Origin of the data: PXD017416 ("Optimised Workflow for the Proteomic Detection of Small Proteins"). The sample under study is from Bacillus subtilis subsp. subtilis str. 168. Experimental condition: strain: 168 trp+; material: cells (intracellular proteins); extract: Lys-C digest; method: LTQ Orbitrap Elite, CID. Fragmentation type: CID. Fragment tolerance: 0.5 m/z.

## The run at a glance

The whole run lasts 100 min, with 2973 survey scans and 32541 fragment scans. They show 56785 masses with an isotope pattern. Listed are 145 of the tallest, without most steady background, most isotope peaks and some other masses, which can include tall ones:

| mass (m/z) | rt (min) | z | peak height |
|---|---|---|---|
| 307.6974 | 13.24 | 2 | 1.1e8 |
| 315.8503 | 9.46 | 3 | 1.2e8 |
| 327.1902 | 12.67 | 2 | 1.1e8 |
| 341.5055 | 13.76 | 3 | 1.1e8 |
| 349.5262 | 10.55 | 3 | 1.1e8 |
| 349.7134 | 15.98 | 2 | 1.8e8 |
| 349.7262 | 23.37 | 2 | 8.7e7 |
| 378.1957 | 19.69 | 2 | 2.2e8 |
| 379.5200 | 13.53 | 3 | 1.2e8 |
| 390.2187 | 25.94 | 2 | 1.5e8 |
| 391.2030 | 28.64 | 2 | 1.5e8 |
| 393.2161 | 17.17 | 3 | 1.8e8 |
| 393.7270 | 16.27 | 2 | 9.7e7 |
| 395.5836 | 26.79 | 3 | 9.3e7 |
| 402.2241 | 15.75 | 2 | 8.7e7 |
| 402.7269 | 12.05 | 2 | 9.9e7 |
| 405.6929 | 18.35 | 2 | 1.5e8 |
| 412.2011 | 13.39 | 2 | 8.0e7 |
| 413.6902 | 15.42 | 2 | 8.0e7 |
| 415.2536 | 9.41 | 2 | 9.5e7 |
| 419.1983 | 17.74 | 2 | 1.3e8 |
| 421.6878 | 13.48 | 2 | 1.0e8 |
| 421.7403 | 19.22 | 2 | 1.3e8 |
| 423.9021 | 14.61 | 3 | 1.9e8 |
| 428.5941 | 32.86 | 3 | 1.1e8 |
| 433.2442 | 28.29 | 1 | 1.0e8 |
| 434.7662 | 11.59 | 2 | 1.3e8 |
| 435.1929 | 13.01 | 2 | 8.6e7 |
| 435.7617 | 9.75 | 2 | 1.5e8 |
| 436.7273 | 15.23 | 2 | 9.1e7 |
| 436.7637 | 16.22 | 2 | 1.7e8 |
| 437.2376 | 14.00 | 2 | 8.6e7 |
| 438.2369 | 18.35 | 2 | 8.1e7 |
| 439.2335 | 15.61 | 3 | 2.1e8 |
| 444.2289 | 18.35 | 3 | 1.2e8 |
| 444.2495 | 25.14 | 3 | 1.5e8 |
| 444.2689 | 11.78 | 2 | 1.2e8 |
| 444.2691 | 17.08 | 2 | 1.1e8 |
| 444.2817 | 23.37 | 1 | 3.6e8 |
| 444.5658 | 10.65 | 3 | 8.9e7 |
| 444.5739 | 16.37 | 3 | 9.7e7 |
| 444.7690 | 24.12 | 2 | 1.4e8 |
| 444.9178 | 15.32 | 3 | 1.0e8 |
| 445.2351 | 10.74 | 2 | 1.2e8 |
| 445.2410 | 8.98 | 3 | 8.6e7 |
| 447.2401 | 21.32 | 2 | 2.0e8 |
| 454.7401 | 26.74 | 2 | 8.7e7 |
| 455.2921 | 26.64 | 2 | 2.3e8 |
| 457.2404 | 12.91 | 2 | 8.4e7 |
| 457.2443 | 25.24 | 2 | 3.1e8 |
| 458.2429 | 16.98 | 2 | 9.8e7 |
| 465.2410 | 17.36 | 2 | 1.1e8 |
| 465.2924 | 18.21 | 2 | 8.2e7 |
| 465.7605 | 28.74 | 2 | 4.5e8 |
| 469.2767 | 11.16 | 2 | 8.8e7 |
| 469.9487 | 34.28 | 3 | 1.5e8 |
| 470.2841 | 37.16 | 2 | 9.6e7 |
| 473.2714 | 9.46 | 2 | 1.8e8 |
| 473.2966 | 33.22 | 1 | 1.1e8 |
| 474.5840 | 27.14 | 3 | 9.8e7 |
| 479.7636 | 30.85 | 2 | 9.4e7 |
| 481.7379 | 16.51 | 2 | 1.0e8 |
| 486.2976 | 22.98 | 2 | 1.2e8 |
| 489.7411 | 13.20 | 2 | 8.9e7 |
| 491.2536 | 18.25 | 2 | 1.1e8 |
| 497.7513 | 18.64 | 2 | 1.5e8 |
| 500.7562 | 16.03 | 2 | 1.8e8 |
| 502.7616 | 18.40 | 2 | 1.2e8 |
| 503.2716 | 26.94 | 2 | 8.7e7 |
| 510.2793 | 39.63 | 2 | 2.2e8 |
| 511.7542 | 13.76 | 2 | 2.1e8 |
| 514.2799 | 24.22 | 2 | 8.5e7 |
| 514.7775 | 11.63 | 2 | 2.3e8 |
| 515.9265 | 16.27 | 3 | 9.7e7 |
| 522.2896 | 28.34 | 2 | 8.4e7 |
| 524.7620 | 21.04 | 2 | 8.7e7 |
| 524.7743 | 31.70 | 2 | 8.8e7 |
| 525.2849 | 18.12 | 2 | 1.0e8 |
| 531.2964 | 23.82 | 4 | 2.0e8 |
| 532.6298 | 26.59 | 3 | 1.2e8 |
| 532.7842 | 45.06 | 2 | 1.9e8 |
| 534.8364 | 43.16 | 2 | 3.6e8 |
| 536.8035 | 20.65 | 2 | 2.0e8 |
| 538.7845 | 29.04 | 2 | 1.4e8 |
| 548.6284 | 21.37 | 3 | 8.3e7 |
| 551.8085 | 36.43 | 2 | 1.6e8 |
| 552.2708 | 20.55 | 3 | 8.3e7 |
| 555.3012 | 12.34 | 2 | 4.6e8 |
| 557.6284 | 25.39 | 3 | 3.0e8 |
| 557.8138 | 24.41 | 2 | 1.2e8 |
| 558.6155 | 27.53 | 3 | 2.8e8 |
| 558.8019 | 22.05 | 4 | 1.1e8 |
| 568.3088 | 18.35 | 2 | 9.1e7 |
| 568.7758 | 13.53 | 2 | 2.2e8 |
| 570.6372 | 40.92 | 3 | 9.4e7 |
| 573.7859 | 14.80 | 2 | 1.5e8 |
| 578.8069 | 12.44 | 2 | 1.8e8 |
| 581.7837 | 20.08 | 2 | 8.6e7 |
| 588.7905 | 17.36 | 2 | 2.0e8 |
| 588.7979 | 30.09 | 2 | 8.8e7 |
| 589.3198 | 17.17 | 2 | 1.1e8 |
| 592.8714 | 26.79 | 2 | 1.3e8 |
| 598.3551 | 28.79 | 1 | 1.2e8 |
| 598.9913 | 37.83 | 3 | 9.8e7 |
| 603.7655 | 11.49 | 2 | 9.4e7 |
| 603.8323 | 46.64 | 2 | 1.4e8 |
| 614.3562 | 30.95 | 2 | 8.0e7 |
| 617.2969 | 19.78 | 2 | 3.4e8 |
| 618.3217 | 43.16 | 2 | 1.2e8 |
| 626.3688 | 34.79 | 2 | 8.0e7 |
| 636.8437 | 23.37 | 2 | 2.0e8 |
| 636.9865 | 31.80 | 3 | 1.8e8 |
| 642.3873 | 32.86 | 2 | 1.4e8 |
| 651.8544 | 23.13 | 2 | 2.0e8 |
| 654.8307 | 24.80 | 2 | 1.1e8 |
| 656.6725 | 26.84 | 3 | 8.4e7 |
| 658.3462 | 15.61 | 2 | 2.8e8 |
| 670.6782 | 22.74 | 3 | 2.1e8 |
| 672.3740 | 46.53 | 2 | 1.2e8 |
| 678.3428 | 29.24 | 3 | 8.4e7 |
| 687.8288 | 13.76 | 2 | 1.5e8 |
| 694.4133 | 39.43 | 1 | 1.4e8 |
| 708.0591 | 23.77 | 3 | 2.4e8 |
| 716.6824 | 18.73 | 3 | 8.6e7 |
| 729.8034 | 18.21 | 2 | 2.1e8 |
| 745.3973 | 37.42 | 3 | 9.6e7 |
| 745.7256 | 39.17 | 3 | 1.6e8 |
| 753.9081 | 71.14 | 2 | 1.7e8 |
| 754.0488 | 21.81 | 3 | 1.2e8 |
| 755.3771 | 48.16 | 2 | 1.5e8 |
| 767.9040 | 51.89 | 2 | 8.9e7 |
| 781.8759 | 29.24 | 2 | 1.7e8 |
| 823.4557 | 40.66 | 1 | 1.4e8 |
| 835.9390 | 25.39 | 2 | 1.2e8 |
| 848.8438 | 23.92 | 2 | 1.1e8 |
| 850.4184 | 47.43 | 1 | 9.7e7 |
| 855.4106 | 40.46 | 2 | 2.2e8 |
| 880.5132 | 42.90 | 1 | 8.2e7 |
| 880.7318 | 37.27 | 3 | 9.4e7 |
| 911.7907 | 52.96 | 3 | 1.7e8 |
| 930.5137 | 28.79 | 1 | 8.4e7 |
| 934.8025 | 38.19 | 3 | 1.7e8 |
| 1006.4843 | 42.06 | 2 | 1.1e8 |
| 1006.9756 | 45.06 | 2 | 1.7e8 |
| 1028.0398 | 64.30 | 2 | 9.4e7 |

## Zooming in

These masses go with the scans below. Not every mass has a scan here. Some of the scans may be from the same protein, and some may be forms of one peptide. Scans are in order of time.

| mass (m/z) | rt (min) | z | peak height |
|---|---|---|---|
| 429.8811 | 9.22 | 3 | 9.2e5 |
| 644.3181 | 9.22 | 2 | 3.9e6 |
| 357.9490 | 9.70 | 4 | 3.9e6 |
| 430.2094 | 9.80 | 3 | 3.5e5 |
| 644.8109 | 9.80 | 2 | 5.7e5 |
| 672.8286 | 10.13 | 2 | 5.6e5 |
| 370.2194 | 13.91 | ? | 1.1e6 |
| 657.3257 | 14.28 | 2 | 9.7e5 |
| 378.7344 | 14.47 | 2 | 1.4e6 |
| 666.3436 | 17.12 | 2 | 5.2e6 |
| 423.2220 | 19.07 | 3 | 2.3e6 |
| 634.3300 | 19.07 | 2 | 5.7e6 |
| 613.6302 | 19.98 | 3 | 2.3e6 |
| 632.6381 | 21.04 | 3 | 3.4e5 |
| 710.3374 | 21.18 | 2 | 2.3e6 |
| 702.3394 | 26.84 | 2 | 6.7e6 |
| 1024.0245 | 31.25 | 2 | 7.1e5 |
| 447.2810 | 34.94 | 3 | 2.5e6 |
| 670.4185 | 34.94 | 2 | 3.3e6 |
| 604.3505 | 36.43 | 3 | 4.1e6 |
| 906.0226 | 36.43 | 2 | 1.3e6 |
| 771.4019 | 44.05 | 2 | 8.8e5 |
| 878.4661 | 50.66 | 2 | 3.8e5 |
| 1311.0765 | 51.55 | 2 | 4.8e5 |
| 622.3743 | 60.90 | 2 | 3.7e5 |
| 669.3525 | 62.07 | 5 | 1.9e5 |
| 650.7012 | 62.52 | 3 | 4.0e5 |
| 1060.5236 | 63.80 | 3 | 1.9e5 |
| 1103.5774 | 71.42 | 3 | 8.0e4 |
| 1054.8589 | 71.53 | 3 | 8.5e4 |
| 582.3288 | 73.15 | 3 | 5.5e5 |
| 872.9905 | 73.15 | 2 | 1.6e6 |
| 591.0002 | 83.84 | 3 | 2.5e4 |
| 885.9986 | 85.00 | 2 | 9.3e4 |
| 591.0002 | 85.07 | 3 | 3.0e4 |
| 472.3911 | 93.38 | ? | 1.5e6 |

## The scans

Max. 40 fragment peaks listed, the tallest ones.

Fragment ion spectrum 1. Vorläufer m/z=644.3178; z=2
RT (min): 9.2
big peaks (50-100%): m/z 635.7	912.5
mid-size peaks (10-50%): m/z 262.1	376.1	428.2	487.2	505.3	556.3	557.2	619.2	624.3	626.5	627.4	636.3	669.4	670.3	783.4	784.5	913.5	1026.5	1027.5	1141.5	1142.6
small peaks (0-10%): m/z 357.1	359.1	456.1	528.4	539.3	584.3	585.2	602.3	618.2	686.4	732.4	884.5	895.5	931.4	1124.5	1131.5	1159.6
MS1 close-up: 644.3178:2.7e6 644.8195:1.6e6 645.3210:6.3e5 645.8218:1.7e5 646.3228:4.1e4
Explained peaks: 635.7 [precursor-H2O^2]; 912.5 [b8]; 556.3 [b5]; 669.4 [b6]; 1141.5 [b10]; 783.4 [b7]; 1142.6 [b10+i]; 619.2 [y5]; 913.5 [b8+i]; 376.1 [y3]; 1026.5 [b9]; 784.5 [b7+i]; 670.3 [b6+i]; 262.1 [y2]; 1027.5 [b9+i]; 487.2 [y4-H2O]; 557.2 [b5+i]; 505.3 [y4]; 428.2 [b4]; 357.1 [b3]; 931.4 [y8]; 732.4 [y6]; 1124.5 [b10-NH3]; 602.3 [y5-NH3]; 359.1 [y3-NH3]; 539.3 [b5-NH3]; 884.5 [a8]; 1131.5 [y10]; 528.4 [a5]; 895.5 [b8-NH3]
Candidate: RAEAQINENDK - very high, 99%
Source protein: Uncharacterized protein YmcA (ymcA, O31779)

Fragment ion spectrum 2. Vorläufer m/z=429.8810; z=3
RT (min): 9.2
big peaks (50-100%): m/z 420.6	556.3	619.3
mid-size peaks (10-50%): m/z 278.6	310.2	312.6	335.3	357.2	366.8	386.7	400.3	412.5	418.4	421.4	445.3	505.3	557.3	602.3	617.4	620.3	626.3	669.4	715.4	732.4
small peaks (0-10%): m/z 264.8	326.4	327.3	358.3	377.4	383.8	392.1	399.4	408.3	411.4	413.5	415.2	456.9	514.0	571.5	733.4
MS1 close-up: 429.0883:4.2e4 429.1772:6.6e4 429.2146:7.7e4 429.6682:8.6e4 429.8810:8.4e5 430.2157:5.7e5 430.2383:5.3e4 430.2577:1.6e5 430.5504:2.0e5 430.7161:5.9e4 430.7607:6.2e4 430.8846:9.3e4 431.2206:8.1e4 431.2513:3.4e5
Same neutral mass as scan 1, at another charge and at about the same time. Recurring here: scan 1's b3, b5, b6, y4, y5 and y6.
Explained peaks: 619.3 [y5]; 556.3 [b5]; 732.4 [y6]; 278.6 [b5^2]; 335.3 [b6^2]; 366.8 [y6^2]; 357.2 [b3]; 505.3 [y4]; 557.3 [b5+i]; 620.3 [y5+i]; 310.2 [y5^2]; 715.4 [y6-NH3]; 400.3 [a4]; 602.3 [y5-NH3]; 669.4 [b6]; 456.9 [b8^2]; 571.5 [b10^2]; 326.4 [b6-H2O^2]; 733.4 [y6+i]; 514.0 [b9^2]
Candidate: RAEAQINENDK - very high, 99%
Source protein: Uncharacterized protein YmcA (ymcA, O31779)

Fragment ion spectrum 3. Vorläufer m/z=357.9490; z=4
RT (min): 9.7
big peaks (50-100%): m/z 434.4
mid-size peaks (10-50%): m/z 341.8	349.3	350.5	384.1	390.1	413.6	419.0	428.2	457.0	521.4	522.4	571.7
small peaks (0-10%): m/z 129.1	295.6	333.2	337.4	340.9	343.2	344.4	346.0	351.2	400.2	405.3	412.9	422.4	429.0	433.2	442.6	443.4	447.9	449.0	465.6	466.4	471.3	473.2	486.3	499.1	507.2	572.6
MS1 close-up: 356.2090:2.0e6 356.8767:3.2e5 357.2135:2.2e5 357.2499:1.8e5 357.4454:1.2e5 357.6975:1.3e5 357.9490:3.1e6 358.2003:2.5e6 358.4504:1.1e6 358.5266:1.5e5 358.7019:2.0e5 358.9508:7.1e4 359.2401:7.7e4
Explained peaks: nothing assigned
Candidate: unassigned

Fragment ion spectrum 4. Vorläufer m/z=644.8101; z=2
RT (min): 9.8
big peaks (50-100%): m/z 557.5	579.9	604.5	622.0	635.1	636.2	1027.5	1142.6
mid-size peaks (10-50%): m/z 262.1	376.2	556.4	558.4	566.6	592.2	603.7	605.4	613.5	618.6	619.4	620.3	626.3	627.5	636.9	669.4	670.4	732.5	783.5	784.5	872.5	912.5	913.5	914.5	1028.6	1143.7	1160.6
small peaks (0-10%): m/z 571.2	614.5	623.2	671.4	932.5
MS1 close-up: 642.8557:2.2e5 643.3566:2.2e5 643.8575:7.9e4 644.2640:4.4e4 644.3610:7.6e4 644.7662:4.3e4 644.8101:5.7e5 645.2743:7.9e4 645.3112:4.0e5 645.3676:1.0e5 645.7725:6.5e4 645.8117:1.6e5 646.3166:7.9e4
Relative to scan 1, this peptide measures about 0.98 Da heavier. Shared peaks include that scan's y2, y3, y5 and y6.
Explained peaks: 636.2 [precursor-H2O^2]; 1027.5 [b9]; 1142.6 [b10]; 913.5 [b8]; 670.4 [b6]; 1143.7 [b10+i]; 1028.6 [b9+i]; 784.5 [b7]; 262.1 [y2]; 619.4 [y5]; 376.2 [y3]; 732.5 [y6]; 932.5 [y8]; 671.4 [b6+i]
Candidate: RAEAQ[Deamidated]INENDK - high, 85%; else RAEAQINEN[Deamidated]DK - very low, 5%
Source protein: Uncharacterized protein YmcA (ymcA, O31779)

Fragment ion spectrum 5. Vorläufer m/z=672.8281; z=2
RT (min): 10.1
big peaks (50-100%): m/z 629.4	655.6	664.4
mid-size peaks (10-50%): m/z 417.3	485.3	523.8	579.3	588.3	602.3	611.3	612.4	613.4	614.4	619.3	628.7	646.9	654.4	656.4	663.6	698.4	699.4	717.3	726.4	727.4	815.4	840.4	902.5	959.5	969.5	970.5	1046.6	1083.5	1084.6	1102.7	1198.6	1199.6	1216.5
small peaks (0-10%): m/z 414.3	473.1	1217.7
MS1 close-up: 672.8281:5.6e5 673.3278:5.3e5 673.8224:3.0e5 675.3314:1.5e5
Relative to scan 2, this peptide measures about 57.02 Da heavier. Recurring here: that scan's y5. Shifted by that mass: that scan's b3 to 414.3, b5 to 613.4, b6 to 726.4.
Explained peaks: 726.4 [b6]; 969.5 [b8]; 1198.6 [b10]; 613.4 [b5]; 840.4 [b7]; 1199.6 [b10+i]; 663.6 [precursor-H2O^2]; 698.4 [a6]; 1083.5 [b9]; 619.3 [y5]; 727.4 [b6+i]; 970.5 [b8+i]; 614.4 [b5+i]; 485.3 [b4]; 602.3 [y5-NH3]; 414.3 [b3]
Candidate: RAE[Carbamidomethyl]AQINENDK - low, 50%; else [Carbamidomethyl]-RAEAQINENDK - very low, 15%
Source protein: Uncharacterized protein YmcA (ymcA, O31779), if the peptide is right

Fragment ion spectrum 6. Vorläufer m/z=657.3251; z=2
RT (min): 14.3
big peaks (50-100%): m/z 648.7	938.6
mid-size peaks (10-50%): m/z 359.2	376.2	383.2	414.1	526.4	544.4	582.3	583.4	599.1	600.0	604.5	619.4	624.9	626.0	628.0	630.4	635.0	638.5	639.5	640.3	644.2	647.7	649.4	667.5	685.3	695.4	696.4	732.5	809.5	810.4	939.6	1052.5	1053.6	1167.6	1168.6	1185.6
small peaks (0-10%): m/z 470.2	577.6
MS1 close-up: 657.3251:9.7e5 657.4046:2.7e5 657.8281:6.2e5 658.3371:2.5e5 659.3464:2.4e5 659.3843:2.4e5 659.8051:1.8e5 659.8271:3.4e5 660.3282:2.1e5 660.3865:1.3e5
Against scan 2, the neutral mass is about 26.01 Da heavier. The peaks in common include that scan's y5 and y6. Shifted by that mass: that scan's b3 to 383.2, b5 to 582.3, b6 to 695.4.
Explained peaks: 648.7 [precursor-H2O^2]; 938.6 [b8]; 582.3 [b5]; 695.4 [b6]; 619.4 [y5]; 1167.6 [b10]; 809.5 [b7]; 1052.5 [b9]; 1168.6 [b10+i]; 376.2 [y3]; 732.5 [y6]; 939.6 [b8+i]; 810.4 [b7+i]; 583.4 [b5+i]; 1053.6 [b9+i]; 383.2 [b3]; 359.2 [y3-NH3]; 696.4 [b6+i]
Candidate: [Delta:H(2)C(2)]-RAEAQINENDK - low, 60%
Source protein: Uncharacterized protein YmcA (ymcA, O31779), if the peptide is right

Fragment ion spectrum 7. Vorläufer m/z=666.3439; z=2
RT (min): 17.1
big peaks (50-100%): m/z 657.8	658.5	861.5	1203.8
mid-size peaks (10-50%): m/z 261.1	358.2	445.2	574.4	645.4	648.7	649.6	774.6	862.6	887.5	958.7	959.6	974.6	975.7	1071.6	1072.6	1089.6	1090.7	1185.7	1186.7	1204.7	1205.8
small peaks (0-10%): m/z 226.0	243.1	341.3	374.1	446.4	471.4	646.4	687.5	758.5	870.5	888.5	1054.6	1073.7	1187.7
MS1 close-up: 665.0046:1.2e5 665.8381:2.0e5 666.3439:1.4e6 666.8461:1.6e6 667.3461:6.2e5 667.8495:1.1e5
Explained peaks: 657.8 [precursor-H2O^2]; 1203.8 [y11]; 861.5 [y8]; 1071.6 [b10]; 1204.7 [y11+i]; 974.6 [y9]; 445.2 [y4]; 1089.6 [y10]; 887.5 [b8]; 261.1 [y2]; 645.4 [y6]; 862.6 [y8+i]; 958.7 [b9]; 1090.7 [y10+i]; 1185.7 [b11]; 774.6 [y7]; 975.7 [y9+i]; 1186.7 [b11+i]; 574.4 [y5]; 358.2 [b3]; 646.4 [y6+i]; 1054.6 [b10-NH3]; 888.5 [b8+i]; 687.5 [b6]; 374.1 [y3]; 471.4 [b4]; 446.4 [y4+i]; 758.5 [b7]; 870.5 [b8-NH3]; 341.3 [b3-NH3]
Candidate: KNDLSEAEAINK - very high, 99%
Source protein: Phosphomethylpyrimidine synthase (thiC, P45740)

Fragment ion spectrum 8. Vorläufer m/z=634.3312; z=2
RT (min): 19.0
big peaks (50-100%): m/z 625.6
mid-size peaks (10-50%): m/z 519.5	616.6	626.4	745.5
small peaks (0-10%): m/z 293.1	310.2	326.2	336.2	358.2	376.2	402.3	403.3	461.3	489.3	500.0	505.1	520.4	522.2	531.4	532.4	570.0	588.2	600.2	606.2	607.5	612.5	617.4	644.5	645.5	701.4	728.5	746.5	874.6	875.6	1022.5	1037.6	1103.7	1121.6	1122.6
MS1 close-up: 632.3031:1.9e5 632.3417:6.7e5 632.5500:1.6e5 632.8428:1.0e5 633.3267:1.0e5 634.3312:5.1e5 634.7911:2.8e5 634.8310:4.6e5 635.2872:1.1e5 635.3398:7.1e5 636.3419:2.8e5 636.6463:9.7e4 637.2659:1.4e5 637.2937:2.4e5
Explained peaks: 625.6 [precursor-H2O^2]; 745.5 [y6]; 519.5 [y8^2]; 570.0 [y9^2]; 531.4 [y4]; 402.3 [y3]; 874.6 [y7]; 746.5 [y6+i]; 644.5 [y5]; 376.2 [b3-H2O]; 875.6 [y7+i]; 606.2 [b5-H2O]; 1037.6 [y8]; 532.4 [y4+i]; 1022.5 [b8]; 645.5 [y5+i]; 1103.7 [b9-H2O]; 728.5 [y6-NH3]; 403.3 [y3+i]
Candidate: ETYETIERVK - very high, 99%
Source protein: Adenosine 5'-phosphosulfate reductase 1 (cysH, P94498)

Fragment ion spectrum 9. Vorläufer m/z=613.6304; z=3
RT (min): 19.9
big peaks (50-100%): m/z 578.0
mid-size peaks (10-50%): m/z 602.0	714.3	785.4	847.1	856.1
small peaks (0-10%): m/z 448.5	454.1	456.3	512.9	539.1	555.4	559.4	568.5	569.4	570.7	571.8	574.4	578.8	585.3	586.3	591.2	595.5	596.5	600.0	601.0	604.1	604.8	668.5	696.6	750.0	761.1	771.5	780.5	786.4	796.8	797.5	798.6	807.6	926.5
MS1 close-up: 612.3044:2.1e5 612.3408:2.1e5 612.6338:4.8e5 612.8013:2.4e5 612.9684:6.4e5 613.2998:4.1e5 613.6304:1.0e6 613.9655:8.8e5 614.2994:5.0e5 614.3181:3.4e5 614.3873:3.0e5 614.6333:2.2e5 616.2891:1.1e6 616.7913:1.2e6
Explained peaks: 856.1 [y15^2]; 785.4 [y7]; 847.1 [b15^2 or y15-H2O^2]; 714.3 [y6]; 797.5 [b7]; 807.6 [y14^2]; 750.0 [y13^2]; 668.5 [b6]; 798.6 [b7+i]; 585.3 [y5]; 555.4 [b5]; 926.5 [b8]; 456.3 [y4]; 786.4 [y7+i]
Candidate: KPDLTLEEQAEEHGDK - very high, 99%
Source protein: Adenosine 5'-phosphosulfate reductase 1 (cysH, P94498)

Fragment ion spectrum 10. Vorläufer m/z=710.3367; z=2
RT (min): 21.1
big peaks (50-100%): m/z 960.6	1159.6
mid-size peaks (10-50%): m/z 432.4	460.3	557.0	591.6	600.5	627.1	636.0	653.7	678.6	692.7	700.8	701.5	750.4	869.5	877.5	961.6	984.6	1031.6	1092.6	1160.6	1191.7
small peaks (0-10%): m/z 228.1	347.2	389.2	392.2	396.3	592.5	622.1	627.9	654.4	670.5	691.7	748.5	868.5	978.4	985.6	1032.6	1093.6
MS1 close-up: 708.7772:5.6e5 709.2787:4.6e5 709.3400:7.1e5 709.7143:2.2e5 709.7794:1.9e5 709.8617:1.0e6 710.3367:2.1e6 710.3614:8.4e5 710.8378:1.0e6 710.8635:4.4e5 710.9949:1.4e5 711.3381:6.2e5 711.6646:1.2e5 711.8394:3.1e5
Explained peaks: 960.6 [y8]; 1159.6 [y11]; 1031.6 [y9]; 961.6 [y8+i]; 460.3 [b5]; 750.4 [y6]; 1160.6 [y11+i]; 432.4 [a5 or y7^2]; 389.2 [b4]; 1032.6 [y9+i]; 670.5 [b7]
Candidate: IM[Oxidation]GAAPITEDEEK - very high, 99%
Source protein: Chorismate synthase (aroC, P31104)

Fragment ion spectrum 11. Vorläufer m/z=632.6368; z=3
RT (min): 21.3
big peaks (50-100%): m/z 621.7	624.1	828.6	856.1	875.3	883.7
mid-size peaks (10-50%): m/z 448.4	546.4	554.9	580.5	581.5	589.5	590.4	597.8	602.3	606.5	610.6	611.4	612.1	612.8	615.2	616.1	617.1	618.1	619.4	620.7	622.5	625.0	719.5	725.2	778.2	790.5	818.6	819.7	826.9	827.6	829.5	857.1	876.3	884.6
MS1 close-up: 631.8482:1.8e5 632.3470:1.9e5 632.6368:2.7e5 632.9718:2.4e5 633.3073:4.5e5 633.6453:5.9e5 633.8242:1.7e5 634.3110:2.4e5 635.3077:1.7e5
Explained peaks: nothing assigned
Candidate: no confident match

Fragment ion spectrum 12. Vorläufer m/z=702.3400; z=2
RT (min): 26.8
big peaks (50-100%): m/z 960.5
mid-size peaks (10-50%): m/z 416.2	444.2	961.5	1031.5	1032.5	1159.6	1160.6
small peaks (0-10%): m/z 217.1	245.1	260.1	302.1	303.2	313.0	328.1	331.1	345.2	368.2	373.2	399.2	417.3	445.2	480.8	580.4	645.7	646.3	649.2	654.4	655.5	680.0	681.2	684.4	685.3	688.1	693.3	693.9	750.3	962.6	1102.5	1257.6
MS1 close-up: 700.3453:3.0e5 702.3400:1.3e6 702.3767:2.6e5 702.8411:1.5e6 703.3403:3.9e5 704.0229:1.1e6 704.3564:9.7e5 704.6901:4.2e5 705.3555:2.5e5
Compared with scan 10, the neutral mass is about 15.99 Da lighter. The peaks in common include scan 10's y6, y8, y9 and y11. Shifted by that mass: scan 10's b4 to 373.2, b5 to 444.2, b7 to 654.4.
Explained peaks: 960.5 [y8]; 1159.6 [y11]; 961.5 [y8+i]; 1031.5 [y9]; 444.2 [b5]; 1160.6 [y11+i]; 416.2 [a5]; 1032.5 [y9+i]; 645.7 [y12^2]; 750.3 [y6]; 480.8 [y8^2]; 580.4 [y11^2]; 217.1 [a2]; 693.3 [precursor-H2O^2]; 373.2 [b4]; 445.2 [b5+i]; 1102.5 [y10]; 245.1 [b2]; 654.4 [b7]; 302.1 [b3]; 649.2 [y5]; 345.2 [a4]; 1257.6 [b12]
Candidate: IMGAAPITEDEEK - very high, 99%
Source protein: Chorismate synthase (aroC, P31104)

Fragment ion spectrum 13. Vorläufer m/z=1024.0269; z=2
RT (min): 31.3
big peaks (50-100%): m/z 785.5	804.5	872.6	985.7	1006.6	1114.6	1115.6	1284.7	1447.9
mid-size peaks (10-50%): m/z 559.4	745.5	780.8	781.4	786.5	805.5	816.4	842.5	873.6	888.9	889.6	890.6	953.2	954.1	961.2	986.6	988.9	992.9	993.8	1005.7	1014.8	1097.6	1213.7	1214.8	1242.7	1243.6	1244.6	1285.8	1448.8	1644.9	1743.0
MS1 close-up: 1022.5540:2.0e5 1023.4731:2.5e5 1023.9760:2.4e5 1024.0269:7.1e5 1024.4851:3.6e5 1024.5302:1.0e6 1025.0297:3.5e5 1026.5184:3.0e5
Explained peaks: 872.6 [y7]; 785.5 [y6]; 1114.6 [y9]; 985.7 [y8]; 1447.9 [y12]; 1284.7 [y11]; 1115.6 [y9+i]; 1213.7 [y10]; 873.6 [y7+i]; 953.2 [y17^2]; 1448.8 [y12+i]; 786.5 [y6+i]; 1214.8 [y10+i]; 986.6 [y8+i]; 1285.8 [y11+i]; 781.4 [y13^2]; 988.9 [y18^2]; 559.4 [y4]; 1097.6 [y9-NH3]; 745.5 [b8-H2O]; 888.9 [y15^2]; 1644.9 [b16]; 816.4 [b9-H2O]
Candidate: AAGATDIYAVELSPERQQK - very high, 99%
Source protein: (R,R)-butanediol dehydrogenase (bdhA, O34788)

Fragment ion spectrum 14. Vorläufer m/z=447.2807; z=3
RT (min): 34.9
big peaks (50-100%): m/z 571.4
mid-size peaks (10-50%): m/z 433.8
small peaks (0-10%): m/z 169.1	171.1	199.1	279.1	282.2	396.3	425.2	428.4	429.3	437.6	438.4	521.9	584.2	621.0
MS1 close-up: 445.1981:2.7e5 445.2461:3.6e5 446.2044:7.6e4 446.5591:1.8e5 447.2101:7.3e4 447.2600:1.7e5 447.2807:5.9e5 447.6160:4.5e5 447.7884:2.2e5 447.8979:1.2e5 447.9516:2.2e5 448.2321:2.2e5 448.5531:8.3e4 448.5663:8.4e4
Explained peaks: 571.4 [y10^2]; 521.9 [y9^2]; 621.0 [y11^2]; 171.1 [a2]; 199.1 [b2]
Candidate: VVVLRPDLSLTK - high, 90%
Source protein: Chorismate mutase AroH (aroH, P19080)

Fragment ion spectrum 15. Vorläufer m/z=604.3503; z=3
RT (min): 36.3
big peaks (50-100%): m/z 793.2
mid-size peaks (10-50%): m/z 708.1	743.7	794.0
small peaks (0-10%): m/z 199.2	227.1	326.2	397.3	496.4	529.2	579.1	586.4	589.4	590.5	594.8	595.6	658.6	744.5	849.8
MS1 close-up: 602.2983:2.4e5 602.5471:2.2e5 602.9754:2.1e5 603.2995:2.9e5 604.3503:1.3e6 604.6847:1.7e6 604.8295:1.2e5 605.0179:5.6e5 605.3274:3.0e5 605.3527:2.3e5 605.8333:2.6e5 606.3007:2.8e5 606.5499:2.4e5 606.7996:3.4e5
Explained peaks: 793.2 [y14^2]; 743.7 [y13^2]; 708.1 [y12^2]; 658.6 [y11^2]; 227.1 [b2]; 199.2 [a2]; 595.6 [b6]; 849.8 [y15^2]; 496.4 [b5]; 326.2 [b3]; 397.3 [b4]
Candidate: LIVAVVQDQDSNRLLK - high, 90%
Source protein: Cyclic di-AMP receptor A (darA, P37538)

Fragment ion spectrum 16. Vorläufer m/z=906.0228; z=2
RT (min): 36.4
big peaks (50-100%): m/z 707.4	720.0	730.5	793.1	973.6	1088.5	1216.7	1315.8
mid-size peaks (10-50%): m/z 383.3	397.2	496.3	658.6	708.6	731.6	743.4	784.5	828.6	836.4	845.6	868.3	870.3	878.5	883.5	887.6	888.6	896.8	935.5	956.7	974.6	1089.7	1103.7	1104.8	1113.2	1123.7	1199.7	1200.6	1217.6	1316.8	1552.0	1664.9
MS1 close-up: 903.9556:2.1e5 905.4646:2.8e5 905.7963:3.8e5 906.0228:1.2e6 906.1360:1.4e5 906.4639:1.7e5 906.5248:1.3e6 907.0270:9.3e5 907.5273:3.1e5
Same neutral mass as scan 15, in a different charge state and at about the same time. The peaks in common include that scan's b4, b5, y11^2, y13^2 and y14^2.
Explained peaks: 1315.8 [y11]; 793.1 [y14^2]; 973.6 [y8]; 730.5 [y6]; 720.0 [b13^2]; 1088.5 [y9]; 1216.7 [y10]; 496.3 [b5]; 1199.7 [y10-NH3]; 1316.8 [y11+i]; 1217.6 [y10+i]; 1089.7 [y9+i]; 731.6 [y6+i]; 845.6 [y7]; 1552.0 [b14]; 896.8 [precursor-H2O^2]; 974.6 [y8+i]; 743.4 [y13^2]; 1200.6 [y10-NH3+i]; 828.6 [y7-NH3]; 397.2 [b4]; 1664.9 [b15]; 658.6 [y11^2]
Candidate: LIVAVVQDQDSNRLLK - very high, 99%
Source protein: Cyclic di-AMP receptor A (darA, P37538)

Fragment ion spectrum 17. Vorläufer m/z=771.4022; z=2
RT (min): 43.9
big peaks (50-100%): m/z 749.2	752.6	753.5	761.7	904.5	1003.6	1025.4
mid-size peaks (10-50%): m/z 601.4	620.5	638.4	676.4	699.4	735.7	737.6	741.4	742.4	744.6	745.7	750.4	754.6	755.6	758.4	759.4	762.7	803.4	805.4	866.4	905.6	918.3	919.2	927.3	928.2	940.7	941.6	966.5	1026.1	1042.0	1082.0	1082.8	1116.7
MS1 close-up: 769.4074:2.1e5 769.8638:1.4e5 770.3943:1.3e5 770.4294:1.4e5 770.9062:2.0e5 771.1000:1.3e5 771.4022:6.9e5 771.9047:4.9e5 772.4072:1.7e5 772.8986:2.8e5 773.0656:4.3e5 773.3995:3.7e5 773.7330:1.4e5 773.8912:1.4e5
Explained peaks: 904.5 [y7]; 1003.6 [y8]; 699.4 [y12^2]; 737.6 [b8]; 805.4 [y6]; 676.4 [y5]; 638.4 [b7]; 1116.7 [y9]; 620.5 [b7-H2O]; 905.6 [y7+i]
Candidate: GSPIALVVENNDWK - very high, 99%
Source protein: Chorismate synthase (aroC, P31104)

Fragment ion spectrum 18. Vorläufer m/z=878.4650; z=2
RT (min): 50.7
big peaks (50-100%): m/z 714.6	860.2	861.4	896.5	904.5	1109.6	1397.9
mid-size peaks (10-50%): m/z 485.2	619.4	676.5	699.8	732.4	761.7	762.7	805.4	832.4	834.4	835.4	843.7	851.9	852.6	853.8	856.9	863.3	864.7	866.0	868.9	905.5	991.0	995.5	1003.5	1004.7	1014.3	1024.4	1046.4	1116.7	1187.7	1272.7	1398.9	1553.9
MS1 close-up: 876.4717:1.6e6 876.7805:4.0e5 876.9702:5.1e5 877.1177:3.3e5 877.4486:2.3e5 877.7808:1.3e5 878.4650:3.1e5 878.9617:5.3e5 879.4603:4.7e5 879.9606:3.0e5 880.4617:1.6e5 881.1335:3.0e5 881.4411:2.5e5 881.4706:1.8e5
Compared with scan 17, this peptide measures about 214.13 Da heavier. Shared peaks include scan 17's y5, y6, y7, y8, y9 and y12^2. Moved by the same mass: that scan's b7 to 852.6 (b9 here).
Explained peaks: 904.5 [y7]; 1397.9 [y12]; 1003.5 [y8]; 1116.7 [y9]; 699.8 [y12^2]; 805.4 [y6]; 1187.7 [y10]; 852.6 [b9]; 1398.9 [y12+i]; 1004.7 [y8+i]; 676.5 [y5]; 853.8 [b9+i]; 905.5 [y7+i]
Candidate: TLGSPIALVVENNDWK - high, 90%
Source protein: Chorismate synthase (aroC, P31104)

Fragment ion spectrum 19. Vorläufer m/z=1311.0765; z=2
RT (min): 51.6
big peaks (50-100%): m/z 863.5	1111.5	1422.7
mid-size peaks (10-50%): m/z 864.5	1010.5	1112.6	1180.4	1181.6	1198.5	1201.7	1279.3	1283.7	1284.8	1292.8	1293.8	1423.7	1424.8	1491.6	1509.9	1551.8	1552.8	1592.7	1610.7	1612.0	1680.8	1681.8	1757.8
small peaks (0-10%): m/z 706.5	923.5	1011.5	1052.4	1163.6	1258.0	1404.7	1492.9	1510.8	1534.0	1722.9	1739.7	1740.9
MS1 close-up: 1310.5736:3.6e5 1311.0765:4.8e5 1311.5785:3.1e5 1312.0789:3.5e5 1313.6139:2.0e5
Explained peaks: 1422.7 [y12]; 863.5 [y7]; 1111.5 [y9]; 1423.7 [y12+i]; 1010.5 [y8]; 1551.8 [y13]; 1181.6 [b9-NH3]; 1112.6 [y9+i]; 864.5 [y7+i]; 1198.5 [b9]; 1509.9 [b12]; 1180.4 [b9-H2O or y19^2]; 1757.8 [b14]; 1610.7 [b13]; 1592.7 [b13-H2O]; 1680.8 [y14]; 1491.6 [b12-H2O]; 1552.8 [y13+i]; 1681.8 [y14+i]; 1011.5 [y8+i]; 1510.8 [b12+i]; 1739.7 [b14-H2O]; 1052.4 [b8-NH3]; 1404.7 [y12-H2O]; 923.5 [b7-NH3]
Candidate: M[Oxidation]LTYDNWEEPTITFPEDDPYK as its M+1 isotope - moderate, 80%; else MLTYDNW[Oxidation]EEPTITFPEDDPYK as its M+1 isotope - very low, 5%
Source protein: Adenosine 5'-phosphosulfate reductase 1 (cysH, P94498)

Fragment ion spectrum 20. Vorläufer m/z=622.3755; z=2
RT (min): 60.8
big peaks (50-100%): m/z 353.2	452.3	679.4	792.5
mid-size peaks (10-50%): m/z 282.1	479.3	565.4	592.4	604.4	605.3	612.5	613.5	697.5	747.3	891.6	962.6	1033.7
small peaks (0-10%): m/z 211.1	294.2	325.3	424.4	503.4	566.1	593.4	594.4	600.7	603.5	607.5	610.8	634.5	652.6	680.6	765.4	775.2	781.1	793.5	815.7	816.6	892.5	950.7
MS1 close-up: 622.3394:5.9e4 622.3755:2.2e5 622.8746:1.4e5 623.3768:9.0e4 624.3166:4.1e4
Explained peaks: 792.5 [y7]; 679.4 [y6]; 353.2 [b4]; 452.3 [b5]; 891.6 [y8]; 1033.7 [y10]; 565.4 [b6]; 282.1 [b3]; 592.4 [y5]; 613.5 [precursor-H2O^2]; 962.6 [y9]; 479.3 [y4]; 950.7 [b10]; 211.1 [b2]; 593.4 [y5+i]; 424.4 [a5]; 793.5 [y7+i]; 634.5 [b7-H2O]; 294.2 [y2]; 765.4 [b8]; 652.6 [b7]; 325.3 [a4]; 680.6 [y6+i]; 892.5 [y8+i]
Candidate: [Delta:H(2)C(2)]-LAAAVLSINAFK - high, 90%
Source protein: Chorismate synthase (aroC, P31104)

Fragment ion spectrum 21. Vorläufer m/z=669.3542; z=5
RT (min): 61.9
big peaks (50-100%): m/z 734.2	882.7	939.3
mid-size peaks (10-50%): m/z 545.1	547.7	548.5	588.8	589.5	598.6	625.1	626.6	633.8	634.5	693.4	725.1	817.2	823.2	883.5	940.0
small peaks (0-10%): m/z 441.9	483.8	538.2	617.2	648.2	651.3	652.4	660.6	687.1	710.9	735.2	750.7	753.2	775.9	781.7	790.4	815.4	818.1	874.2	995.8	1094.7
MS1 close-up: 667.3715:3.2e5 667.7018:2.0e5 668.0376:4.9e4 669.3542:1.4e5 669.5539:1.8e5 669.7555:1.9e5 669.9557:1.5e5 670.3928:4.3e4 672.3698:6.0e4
Explained peaks: 882.7 [b15^2 or y8]; 734.2 [y14^2]; 939.3 [b16^2]; 817.2 [b14^2]; 626.6 [b16^3]; 598.6 [y11^2]; 588.8 [b15^3]; 633.8 [y12^2]; 547.7 [y10^2]; 693.4 [b18^3]; 441.9 [y8^2]; 995.8 [b17^2]; 790.4 [y15^2]; 1094.7 [y10]
Candidate: IIEENHTKPEDVVQMLLSATPDLHAVFPAK - high, 90%
Source protein: Chorismate mutase AroH (aroH, P19080)

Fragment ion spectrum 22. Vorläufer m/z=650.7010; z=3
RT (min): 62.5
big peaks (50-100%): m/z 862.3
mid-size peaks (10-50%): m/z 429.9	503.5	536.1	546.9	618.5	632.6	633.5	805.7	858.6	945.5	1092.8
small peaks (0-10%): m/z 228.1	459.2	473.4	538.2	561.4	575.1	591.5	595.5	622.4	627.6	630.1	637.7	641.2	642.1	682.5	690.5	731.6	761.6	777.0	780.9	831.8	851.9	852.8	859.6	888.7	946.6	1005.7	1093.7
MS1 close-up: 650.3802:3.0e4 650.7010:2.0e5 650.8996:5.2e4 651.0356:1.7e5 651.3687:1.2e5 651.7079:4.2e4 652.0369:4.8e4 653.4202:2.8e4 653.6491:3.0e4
Explained peaks: 862.3 [y15^2]; 805.7 [y14^2]; 429.9 [y8^2]; 858.6 [y8]; 546.9 [b9^2]; 1092.8 [b9]; 945.5 [b8]; 503.5 [y9^2]; 859.6 [y8+i]; 690.5 [y6]; 473.4 [b8^2]; 1005.7 [y9]; 761.6 [y7]; 777.0 [y13^2]; 595.5 [b10^2]; 1093.7 [b9+i]; 591.5 [y5]; 561.4 [b5]; 946.6 [b8+i]; 228.1 [b2]
Candidate: [Carbamidomethyl]-GIIGYRDIFPAVLSLMK - moderate, 70%
Source protein: (R,R)-butanediol dehydrogenase (bdhA, O34788), if the peptide is right

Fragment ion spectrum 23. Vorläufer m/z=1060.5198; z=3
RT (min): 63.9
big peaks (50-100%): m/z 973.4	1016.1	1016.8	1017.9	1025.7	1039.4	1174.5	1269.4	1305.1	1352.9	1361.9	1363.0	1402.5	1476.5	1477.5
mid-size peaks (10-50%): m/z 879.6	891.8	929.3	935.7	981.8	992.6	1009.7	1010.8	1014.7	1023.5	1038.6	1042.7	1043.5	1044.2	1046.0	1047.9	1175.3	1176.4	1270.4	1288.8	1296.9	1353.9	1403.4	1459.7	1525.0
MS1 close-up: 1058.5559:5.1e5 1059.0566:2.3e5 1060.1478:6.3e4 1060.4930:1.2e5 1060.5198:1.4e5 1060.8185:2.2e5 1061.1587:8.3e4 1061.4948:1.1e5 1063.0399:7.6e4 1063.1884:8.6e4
Explained peaks: 1174.5 [y21^2]; 992.6 [y8]; 879.6 [y7]; 981.8 [y17^2]
Candidate: LIDM[Oxidation]DEVGQEAVQRAEESGIIFIDEIDK as its M+1 isotope - low, 45%; else LIDM[Oxidation]DEVGQ[Deamidated]EAVQRAEESGIIFIDEIDK - very low, 20%; else LIDM[Oxidation]DEVGQEAVQ[Deamidated]RAEESGIIFIDEIDK - very low, 10%
Source protein: ATP-dependent protease ATPase subunit ClpY (clpY, P39778), if the peptide is right

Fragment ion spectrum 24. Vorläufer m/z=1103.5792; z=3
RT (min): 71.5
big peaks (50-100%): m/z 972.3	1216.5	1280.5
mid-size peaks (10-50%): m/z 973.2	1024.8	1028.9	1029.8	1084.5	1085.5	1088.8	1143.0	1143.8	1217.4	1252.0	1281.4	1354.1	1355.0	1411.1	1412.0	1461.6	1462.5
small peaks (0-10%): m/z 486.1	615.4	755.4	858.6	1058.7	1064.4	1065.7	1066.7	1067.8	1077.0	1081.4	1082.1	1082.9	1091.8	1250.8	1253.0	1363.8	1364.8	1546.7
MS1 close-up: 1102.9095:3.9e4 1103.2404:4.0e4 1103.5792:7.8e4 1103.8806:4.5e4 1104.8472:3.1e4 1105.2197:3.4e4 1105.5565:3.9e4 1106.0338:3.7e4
Explained peaks: nothing assigned
Candidate: no confident match

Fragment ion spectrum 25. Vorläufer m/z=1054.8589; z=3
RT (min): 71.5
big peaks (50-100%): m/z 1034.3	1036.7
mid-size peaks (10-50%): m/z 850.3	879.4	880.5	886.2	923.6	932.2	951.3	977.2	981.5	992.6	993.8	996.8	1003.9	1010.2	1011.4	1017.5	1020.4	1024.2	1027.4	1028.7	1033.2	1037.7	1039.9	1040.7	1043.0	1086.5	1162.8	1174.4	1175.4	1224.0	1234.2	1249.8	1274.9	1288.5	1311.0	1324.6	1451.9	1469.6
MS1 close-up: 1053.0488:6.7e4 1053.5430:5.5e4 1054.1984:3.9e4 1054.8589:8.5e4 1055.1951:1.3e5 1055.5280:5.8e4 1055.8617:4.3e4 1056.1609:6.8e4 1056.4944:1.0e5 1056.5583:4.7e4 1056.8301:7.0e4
Explained peaks: 1174.4 [y21^2]; 992.6 [y8]; 879.4 [y7]; 1224.0 [y22^2]; 981.5 [y17^2]; 1288.5 [y23^2]; 932.2 [y16^2]; 993.8 [y8+i]; 1017.5 [y18^2 or y27^3]; 1086.5 [b20^2]; 880.5 [y7+i]; 1162.8 [y10]; 1249.8 [y11]
Candidate: LIDMDEVGQEAVQRAEESGIIFIDEIDK - high, 90%
Source protein: ATP-dependent protease ATPase subunit ClpY (clpY, P39778)

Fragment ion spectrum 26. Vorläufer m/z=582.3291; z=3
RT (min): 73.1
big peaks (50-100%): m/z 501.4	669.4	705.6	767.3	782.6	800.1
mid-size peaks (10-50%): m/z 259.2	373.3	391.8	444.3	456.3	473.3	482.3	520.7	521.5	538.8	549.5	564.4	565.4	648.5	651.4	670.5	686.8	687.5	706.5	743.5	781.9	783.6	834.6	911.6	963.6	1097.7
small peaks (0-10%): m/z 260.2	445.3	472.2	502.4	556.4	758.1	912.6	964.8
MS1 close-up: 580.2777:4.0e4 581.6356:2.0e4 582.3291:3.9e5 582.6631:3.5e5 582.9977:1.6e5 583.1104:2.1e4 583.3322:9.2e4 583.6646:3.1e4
Explained peaks: 705.6 [y7]; 800.1 [b15^2]; 501.4 [y5]; 669.4 [b6]; 782.6 [b7]; 767.3 [y14^2]; 743.5 [b14^2]; 648.5 [y6]; 834.6 [y8]; 911.6 [b8]; 482.3 [y9^2]; 549.5 [b10^2]; 520.7 [b9^2]; 963.6 [y9]; 1097.7 [b10]; 456.3 [b8^2]; 686.8 [b13^2]; 473.3 [y9-H2O^2]; 391.8 [b7^2]; 670.5 [b6+i]; 373.3 [y3]; 444.3 [y4]; 538.8 [y10^2]; 651.4 [b12^2 or b6-H2O]; 706.5 [y7+i]; 783.6 [b7+i]; 687.5 [y7-H2O]; 758.1 [y14-H2O^2]; 556.4 [b5]; 912.6 [b8+i]; 502.4 [y5+i]; 964.8 [y9+i]
Candidate: IVLDDLIEEGFGALIK - very high, 99%
Source protein: (R,R)-butanediol dehydrogenase (bdhA, O34788)

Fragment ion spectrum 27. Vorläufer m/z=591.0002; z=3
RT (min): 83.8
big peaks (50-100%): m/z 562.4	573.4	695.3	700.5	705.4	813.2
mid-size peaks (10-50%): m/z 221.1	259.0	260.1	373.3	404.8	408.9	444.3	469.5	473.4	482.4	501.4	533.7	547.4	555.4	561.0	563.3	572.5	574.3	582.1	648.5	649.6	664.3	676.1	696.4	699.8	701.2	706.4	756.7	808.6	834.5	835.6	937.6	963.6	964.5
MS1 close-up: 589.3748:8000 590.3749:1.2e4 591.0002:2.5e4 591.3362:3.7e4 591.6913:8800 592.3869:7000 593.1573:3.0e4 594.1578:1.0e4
Compared with scan 26, the neutral mass is about 26.01 Da heavier. Shared peaks include that scan's y3, y4, y5, y6, y7, y8, y9 and y9^2. Shifted by that mass, divided by the ion's charge: that scan's b6 to 695.3, b7 to 808.6, b8 to 937.6, b8^2 to 469.5, b9^2 to 533.7.
Explained peaks: 695.3 [b6]; 705.4 [y7]; 813.2 [b15^2]; 562.4 [b10^2]; 501.4 [y5]; 469.5 [b8^2]; 756.7 [b14^2]; 808.6 [b7]; 648.5 [y6]; 834.5 [y8]; 482.4 [y9^2]; 963.6 [y9]; 696.4 [b6+i]; 533.7 [b9^2]; 664.3 [b12^2]; 699.8 [b13^2]; 373.3 [y3]; 706.4 [y7+i]; 835.6 [y8+i]; 937.6 [b8]; 964.5 [y9+i]; 473.4 [y9-H2O^2]; 649.6 [y6+i]; 408.9 [y8-H2O^2]; 444.3 [y4]; 221.1 [b2-H2O]
Candidate: [Delta:H(2)C(2)]-IVLDDLIEEGFGALIK - moderate, 65%
Source protein: (R,R)-butanediol dehydrogenase (bdhA, O34788), if the peptide is right

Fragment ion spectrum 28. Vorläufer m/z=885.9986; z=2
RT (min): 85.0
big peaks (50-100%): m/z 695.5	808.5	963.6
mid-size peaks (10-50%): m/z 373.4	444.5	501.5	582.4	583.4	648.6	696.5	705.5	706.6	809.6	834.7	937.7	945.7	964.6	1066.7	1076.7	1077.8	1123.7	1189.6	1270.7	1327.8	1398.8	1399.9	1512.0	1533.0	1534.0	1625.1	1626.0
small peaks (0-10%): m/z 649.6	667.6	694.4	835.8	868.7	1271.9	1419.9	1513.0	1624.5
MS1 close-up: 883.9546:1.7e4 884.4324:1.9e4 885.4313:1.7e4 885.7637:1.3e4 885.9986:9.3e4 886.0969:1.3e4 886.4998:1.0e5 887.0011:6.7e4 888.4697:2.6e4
Relative to scan 26, the neutral mass is about 26.02 Da heavier. Recurring here: that scan's y3, y4, y5, y6, y7, y8 and y9. Moved by the same mass: that scan's b5 to 582.4, b6 to 695.5, b7 to 808.5, b8 to 937.7, b10 to 1123.7.
Explained peaks: 963.6 [y9]; 695.5 [b6]; 808.5 [b7]; 1076.7 [y10]; 705.5 [y7]; 582.4 [b5]; 964.6 [y9+i]; 834.7 [y8]; 1398.8 [b13]; 1626.0 [b15+i]; 1533.0 [y14]; 1625.1 [b15]; 937.7 [b8]; 1066.7 [b9]; 648.6 [y6]; 1077.8 [y10+i]; 1327.8 [b12]; 501.5 [y5]; 1270.7 [b11]; 696.5 [b6+i]; 1123.7 [b10]; 444.5 [y4]; 373.4 [y3]; 1534.0 [y14+i]; 706.6 [y7+i]; 583.4 [b5+i]; 1512.0 [b14]; 945.7 [y9-H2O]; 1399.9 [b13+i]; 809.6 [b7+i]; 1513.0 [b14+i]; 667.6 [a6]; 835.8 [y8+i]; 1419.9 [y13]; 649.6 [y6+i]
Candidate: [Delta:H(2)C(2)]-IVLDDLIEEGFGALIK - high, 90%
Source protein: (R,R)-butanediol dehydrogenase (bdhA, O34788)

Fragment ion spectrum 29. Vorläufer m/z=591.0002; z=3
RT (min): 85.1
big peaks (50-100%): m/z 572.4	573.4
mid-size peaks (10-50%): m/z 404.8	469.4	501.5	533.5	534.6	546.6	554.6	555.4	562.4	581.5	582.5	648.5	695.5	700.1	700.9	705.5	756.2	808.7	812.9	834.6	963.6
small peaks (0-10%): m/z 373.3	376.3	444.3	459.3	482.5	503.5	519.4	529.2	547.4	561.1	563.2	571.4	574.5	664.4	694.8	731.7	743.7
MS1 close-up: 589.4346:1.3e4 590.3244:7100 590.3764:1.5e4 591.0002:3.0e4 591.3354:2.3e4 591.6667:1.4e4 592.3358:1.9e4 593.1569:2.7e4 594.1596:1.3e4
The same neutral mass as scan 28, at another charge and at about the same time. Shared peaks include that scan's b7, y3, y4, y5, y6, y7, y8 and y9.
Explained peaks: 705.5 [y7]; 700.1 [b13^2]; 562.4 [b10^2]; 695.5 [b6]; 648.5 [y6]; 501.5 [y5]; 808.7 [b7]; 834.6 [y8]; 963.6 [y9]; 469.4 [b8^2]; 444.3 [y4]; 482.5 [y9^2]; 664.4 [b12^2]; 373.3 [y3]
Candidate: [Delta:H(2)C(2)]-IVLDDLIEEGFGALIK - moderate, 65%
Source protein: (R,R)-butanediol dehydrogenase (bdhA, O34788), if the peptide is right

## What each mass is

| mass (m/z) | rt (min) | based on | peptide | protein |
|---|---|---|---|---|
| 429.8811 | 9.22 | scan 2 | RAEAQINENDK | ymcA |
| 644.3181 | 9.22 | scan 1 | RAEAQINENDK | ymcA |
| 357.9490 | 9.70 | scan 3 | unassigned | - |
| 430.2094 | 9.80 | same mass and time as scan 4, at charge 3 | RAEAQ[Deamidated]INENDK (site uncertain) | ymcA |
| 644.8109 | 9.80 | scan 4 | RAEAQ[Deamidated]INENDK (site uncertain) | ymcA |
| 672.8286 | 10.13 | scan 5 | RAE[Carbamidomethyl]AQINENDK (uncertain) | ymcA, if the peptide is right |
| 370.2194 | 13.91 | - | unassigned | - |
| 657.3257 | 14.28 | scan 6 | [Delta:H(2)C(2)]-RAEAQINENDK (uncertain) | ymcA, if the peptide is right |
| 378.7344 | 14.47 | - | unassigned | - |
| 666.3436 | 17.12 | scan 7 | KNDLSEAEAINK | thiC |
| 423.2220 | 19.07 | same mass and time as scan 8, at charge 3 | ETYETIERVK | cysH |
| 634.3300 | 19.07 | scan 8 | ETYETIERVK | cysH |
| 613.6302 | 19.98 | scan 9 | KPDLTLEEQAEEHGDK | cysH |
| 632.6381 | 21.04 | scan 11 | unassigned | - |
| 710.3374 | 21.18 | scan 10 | IM[Oxidation]GAAPITEDEEK | aroC |
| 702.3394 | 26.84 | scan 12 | IMGAAPITEDEEK | aroC |
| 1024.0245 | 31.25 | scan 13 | AAGATDIYAVELSPERQQK | bdhA |
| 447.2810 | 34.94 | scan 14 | VVVLRPDLSLTK | aroH |
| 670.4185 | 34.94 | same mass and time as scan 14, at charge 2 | VVVLRPDLSLTK | aroH |
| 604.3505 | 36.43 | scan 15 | LIVAVVQDQDSNRLLK | darA |
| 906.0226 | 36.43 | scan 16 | LIVAVVQDQDSNRLLK | darA |
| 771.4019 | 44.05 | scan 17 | GSPIALVVENNDWK | aroC |
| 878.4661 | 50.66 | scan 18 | TLGSPIALVVENNDWK | aroC |
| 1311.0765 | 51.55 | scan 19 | M[Oxidation]LTYDNWEEPTITFPEDDPYK as its M+1 isotope (site uncertain) | cysH |
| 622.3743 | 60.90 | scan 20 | [Delta:H(2)C(2)]-LAAAVLSINAFK | aroC |
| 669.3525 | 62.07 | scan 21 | IIEENHTKPEDVVQMLLSATPDLHAVFPAK | aroH |
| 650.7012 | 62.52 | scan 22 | [Carbamidomethyl]-GIIGYRDIFPAVLSLMK (uncertain) | bdhA, if the peptide is right |
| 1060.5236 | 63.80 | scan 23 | LIDM[Oxidation]DEVGQEAVQRAEESGIIFIDEIDK as its M+1 isotope (only a guess) | clpY, if the peptide is right |
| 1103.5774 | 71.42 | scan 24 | unassigned | - |
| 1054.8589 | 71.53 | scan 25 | LIDMDEVGQEAVQRAEESGIIFIDEIDK | clpY |
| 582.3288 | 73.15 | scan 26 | IVLDDLIEEGFGALIK | bdhA |
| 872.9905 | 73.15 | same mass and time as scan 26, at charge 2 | IVLDDLIEEGFGALIK | bdhA |
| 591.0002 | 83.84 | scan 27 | [Delta:H(2)C(2)]-IVLDDLIEEGFGALIK (uncertain) | bdhA, if the peptide is right |
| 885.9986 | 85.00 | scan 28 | [Delta:H(2)C(2)]-IVLDDLIEEGFGALIK | bdhA |
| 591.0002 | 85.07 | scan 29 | [Delta:H(2)C(2)]-IVLDDLIEEGFGALIK (uncertain) | bdhA, if the peptide is right |
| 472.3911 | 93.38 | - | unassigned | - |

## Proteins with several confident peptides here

- Scans 8, 9 and 19: 3 peptides of Adenosine 5'-phosphosulfate reductase 1 (cysH, P94498). These scans cover residues 1-21, 75-84 and 96-111 of its 233 residues.
- Scans 10, 12, 17, 18 and 20: 4 peptides of Chorismate synthase (aroC, P31104). These scans cover residues 67-82, 87-99 and 245-256 of its 390 residues.
- Scans 13, 26 and 28: 2 peptides of (R,R)-butanediol dehydrogenase (bdhA, O34788). These scans cover residues 190-208 and 319-334 of its 346 residues. Scans 22, 27 and 29 may belong here too.
- Scans 14 and 21: 2 peptides of Chorismate mutase AroH (aroH, P19080). These scans cover residues 31-60 and 112-123 of its 127 residues.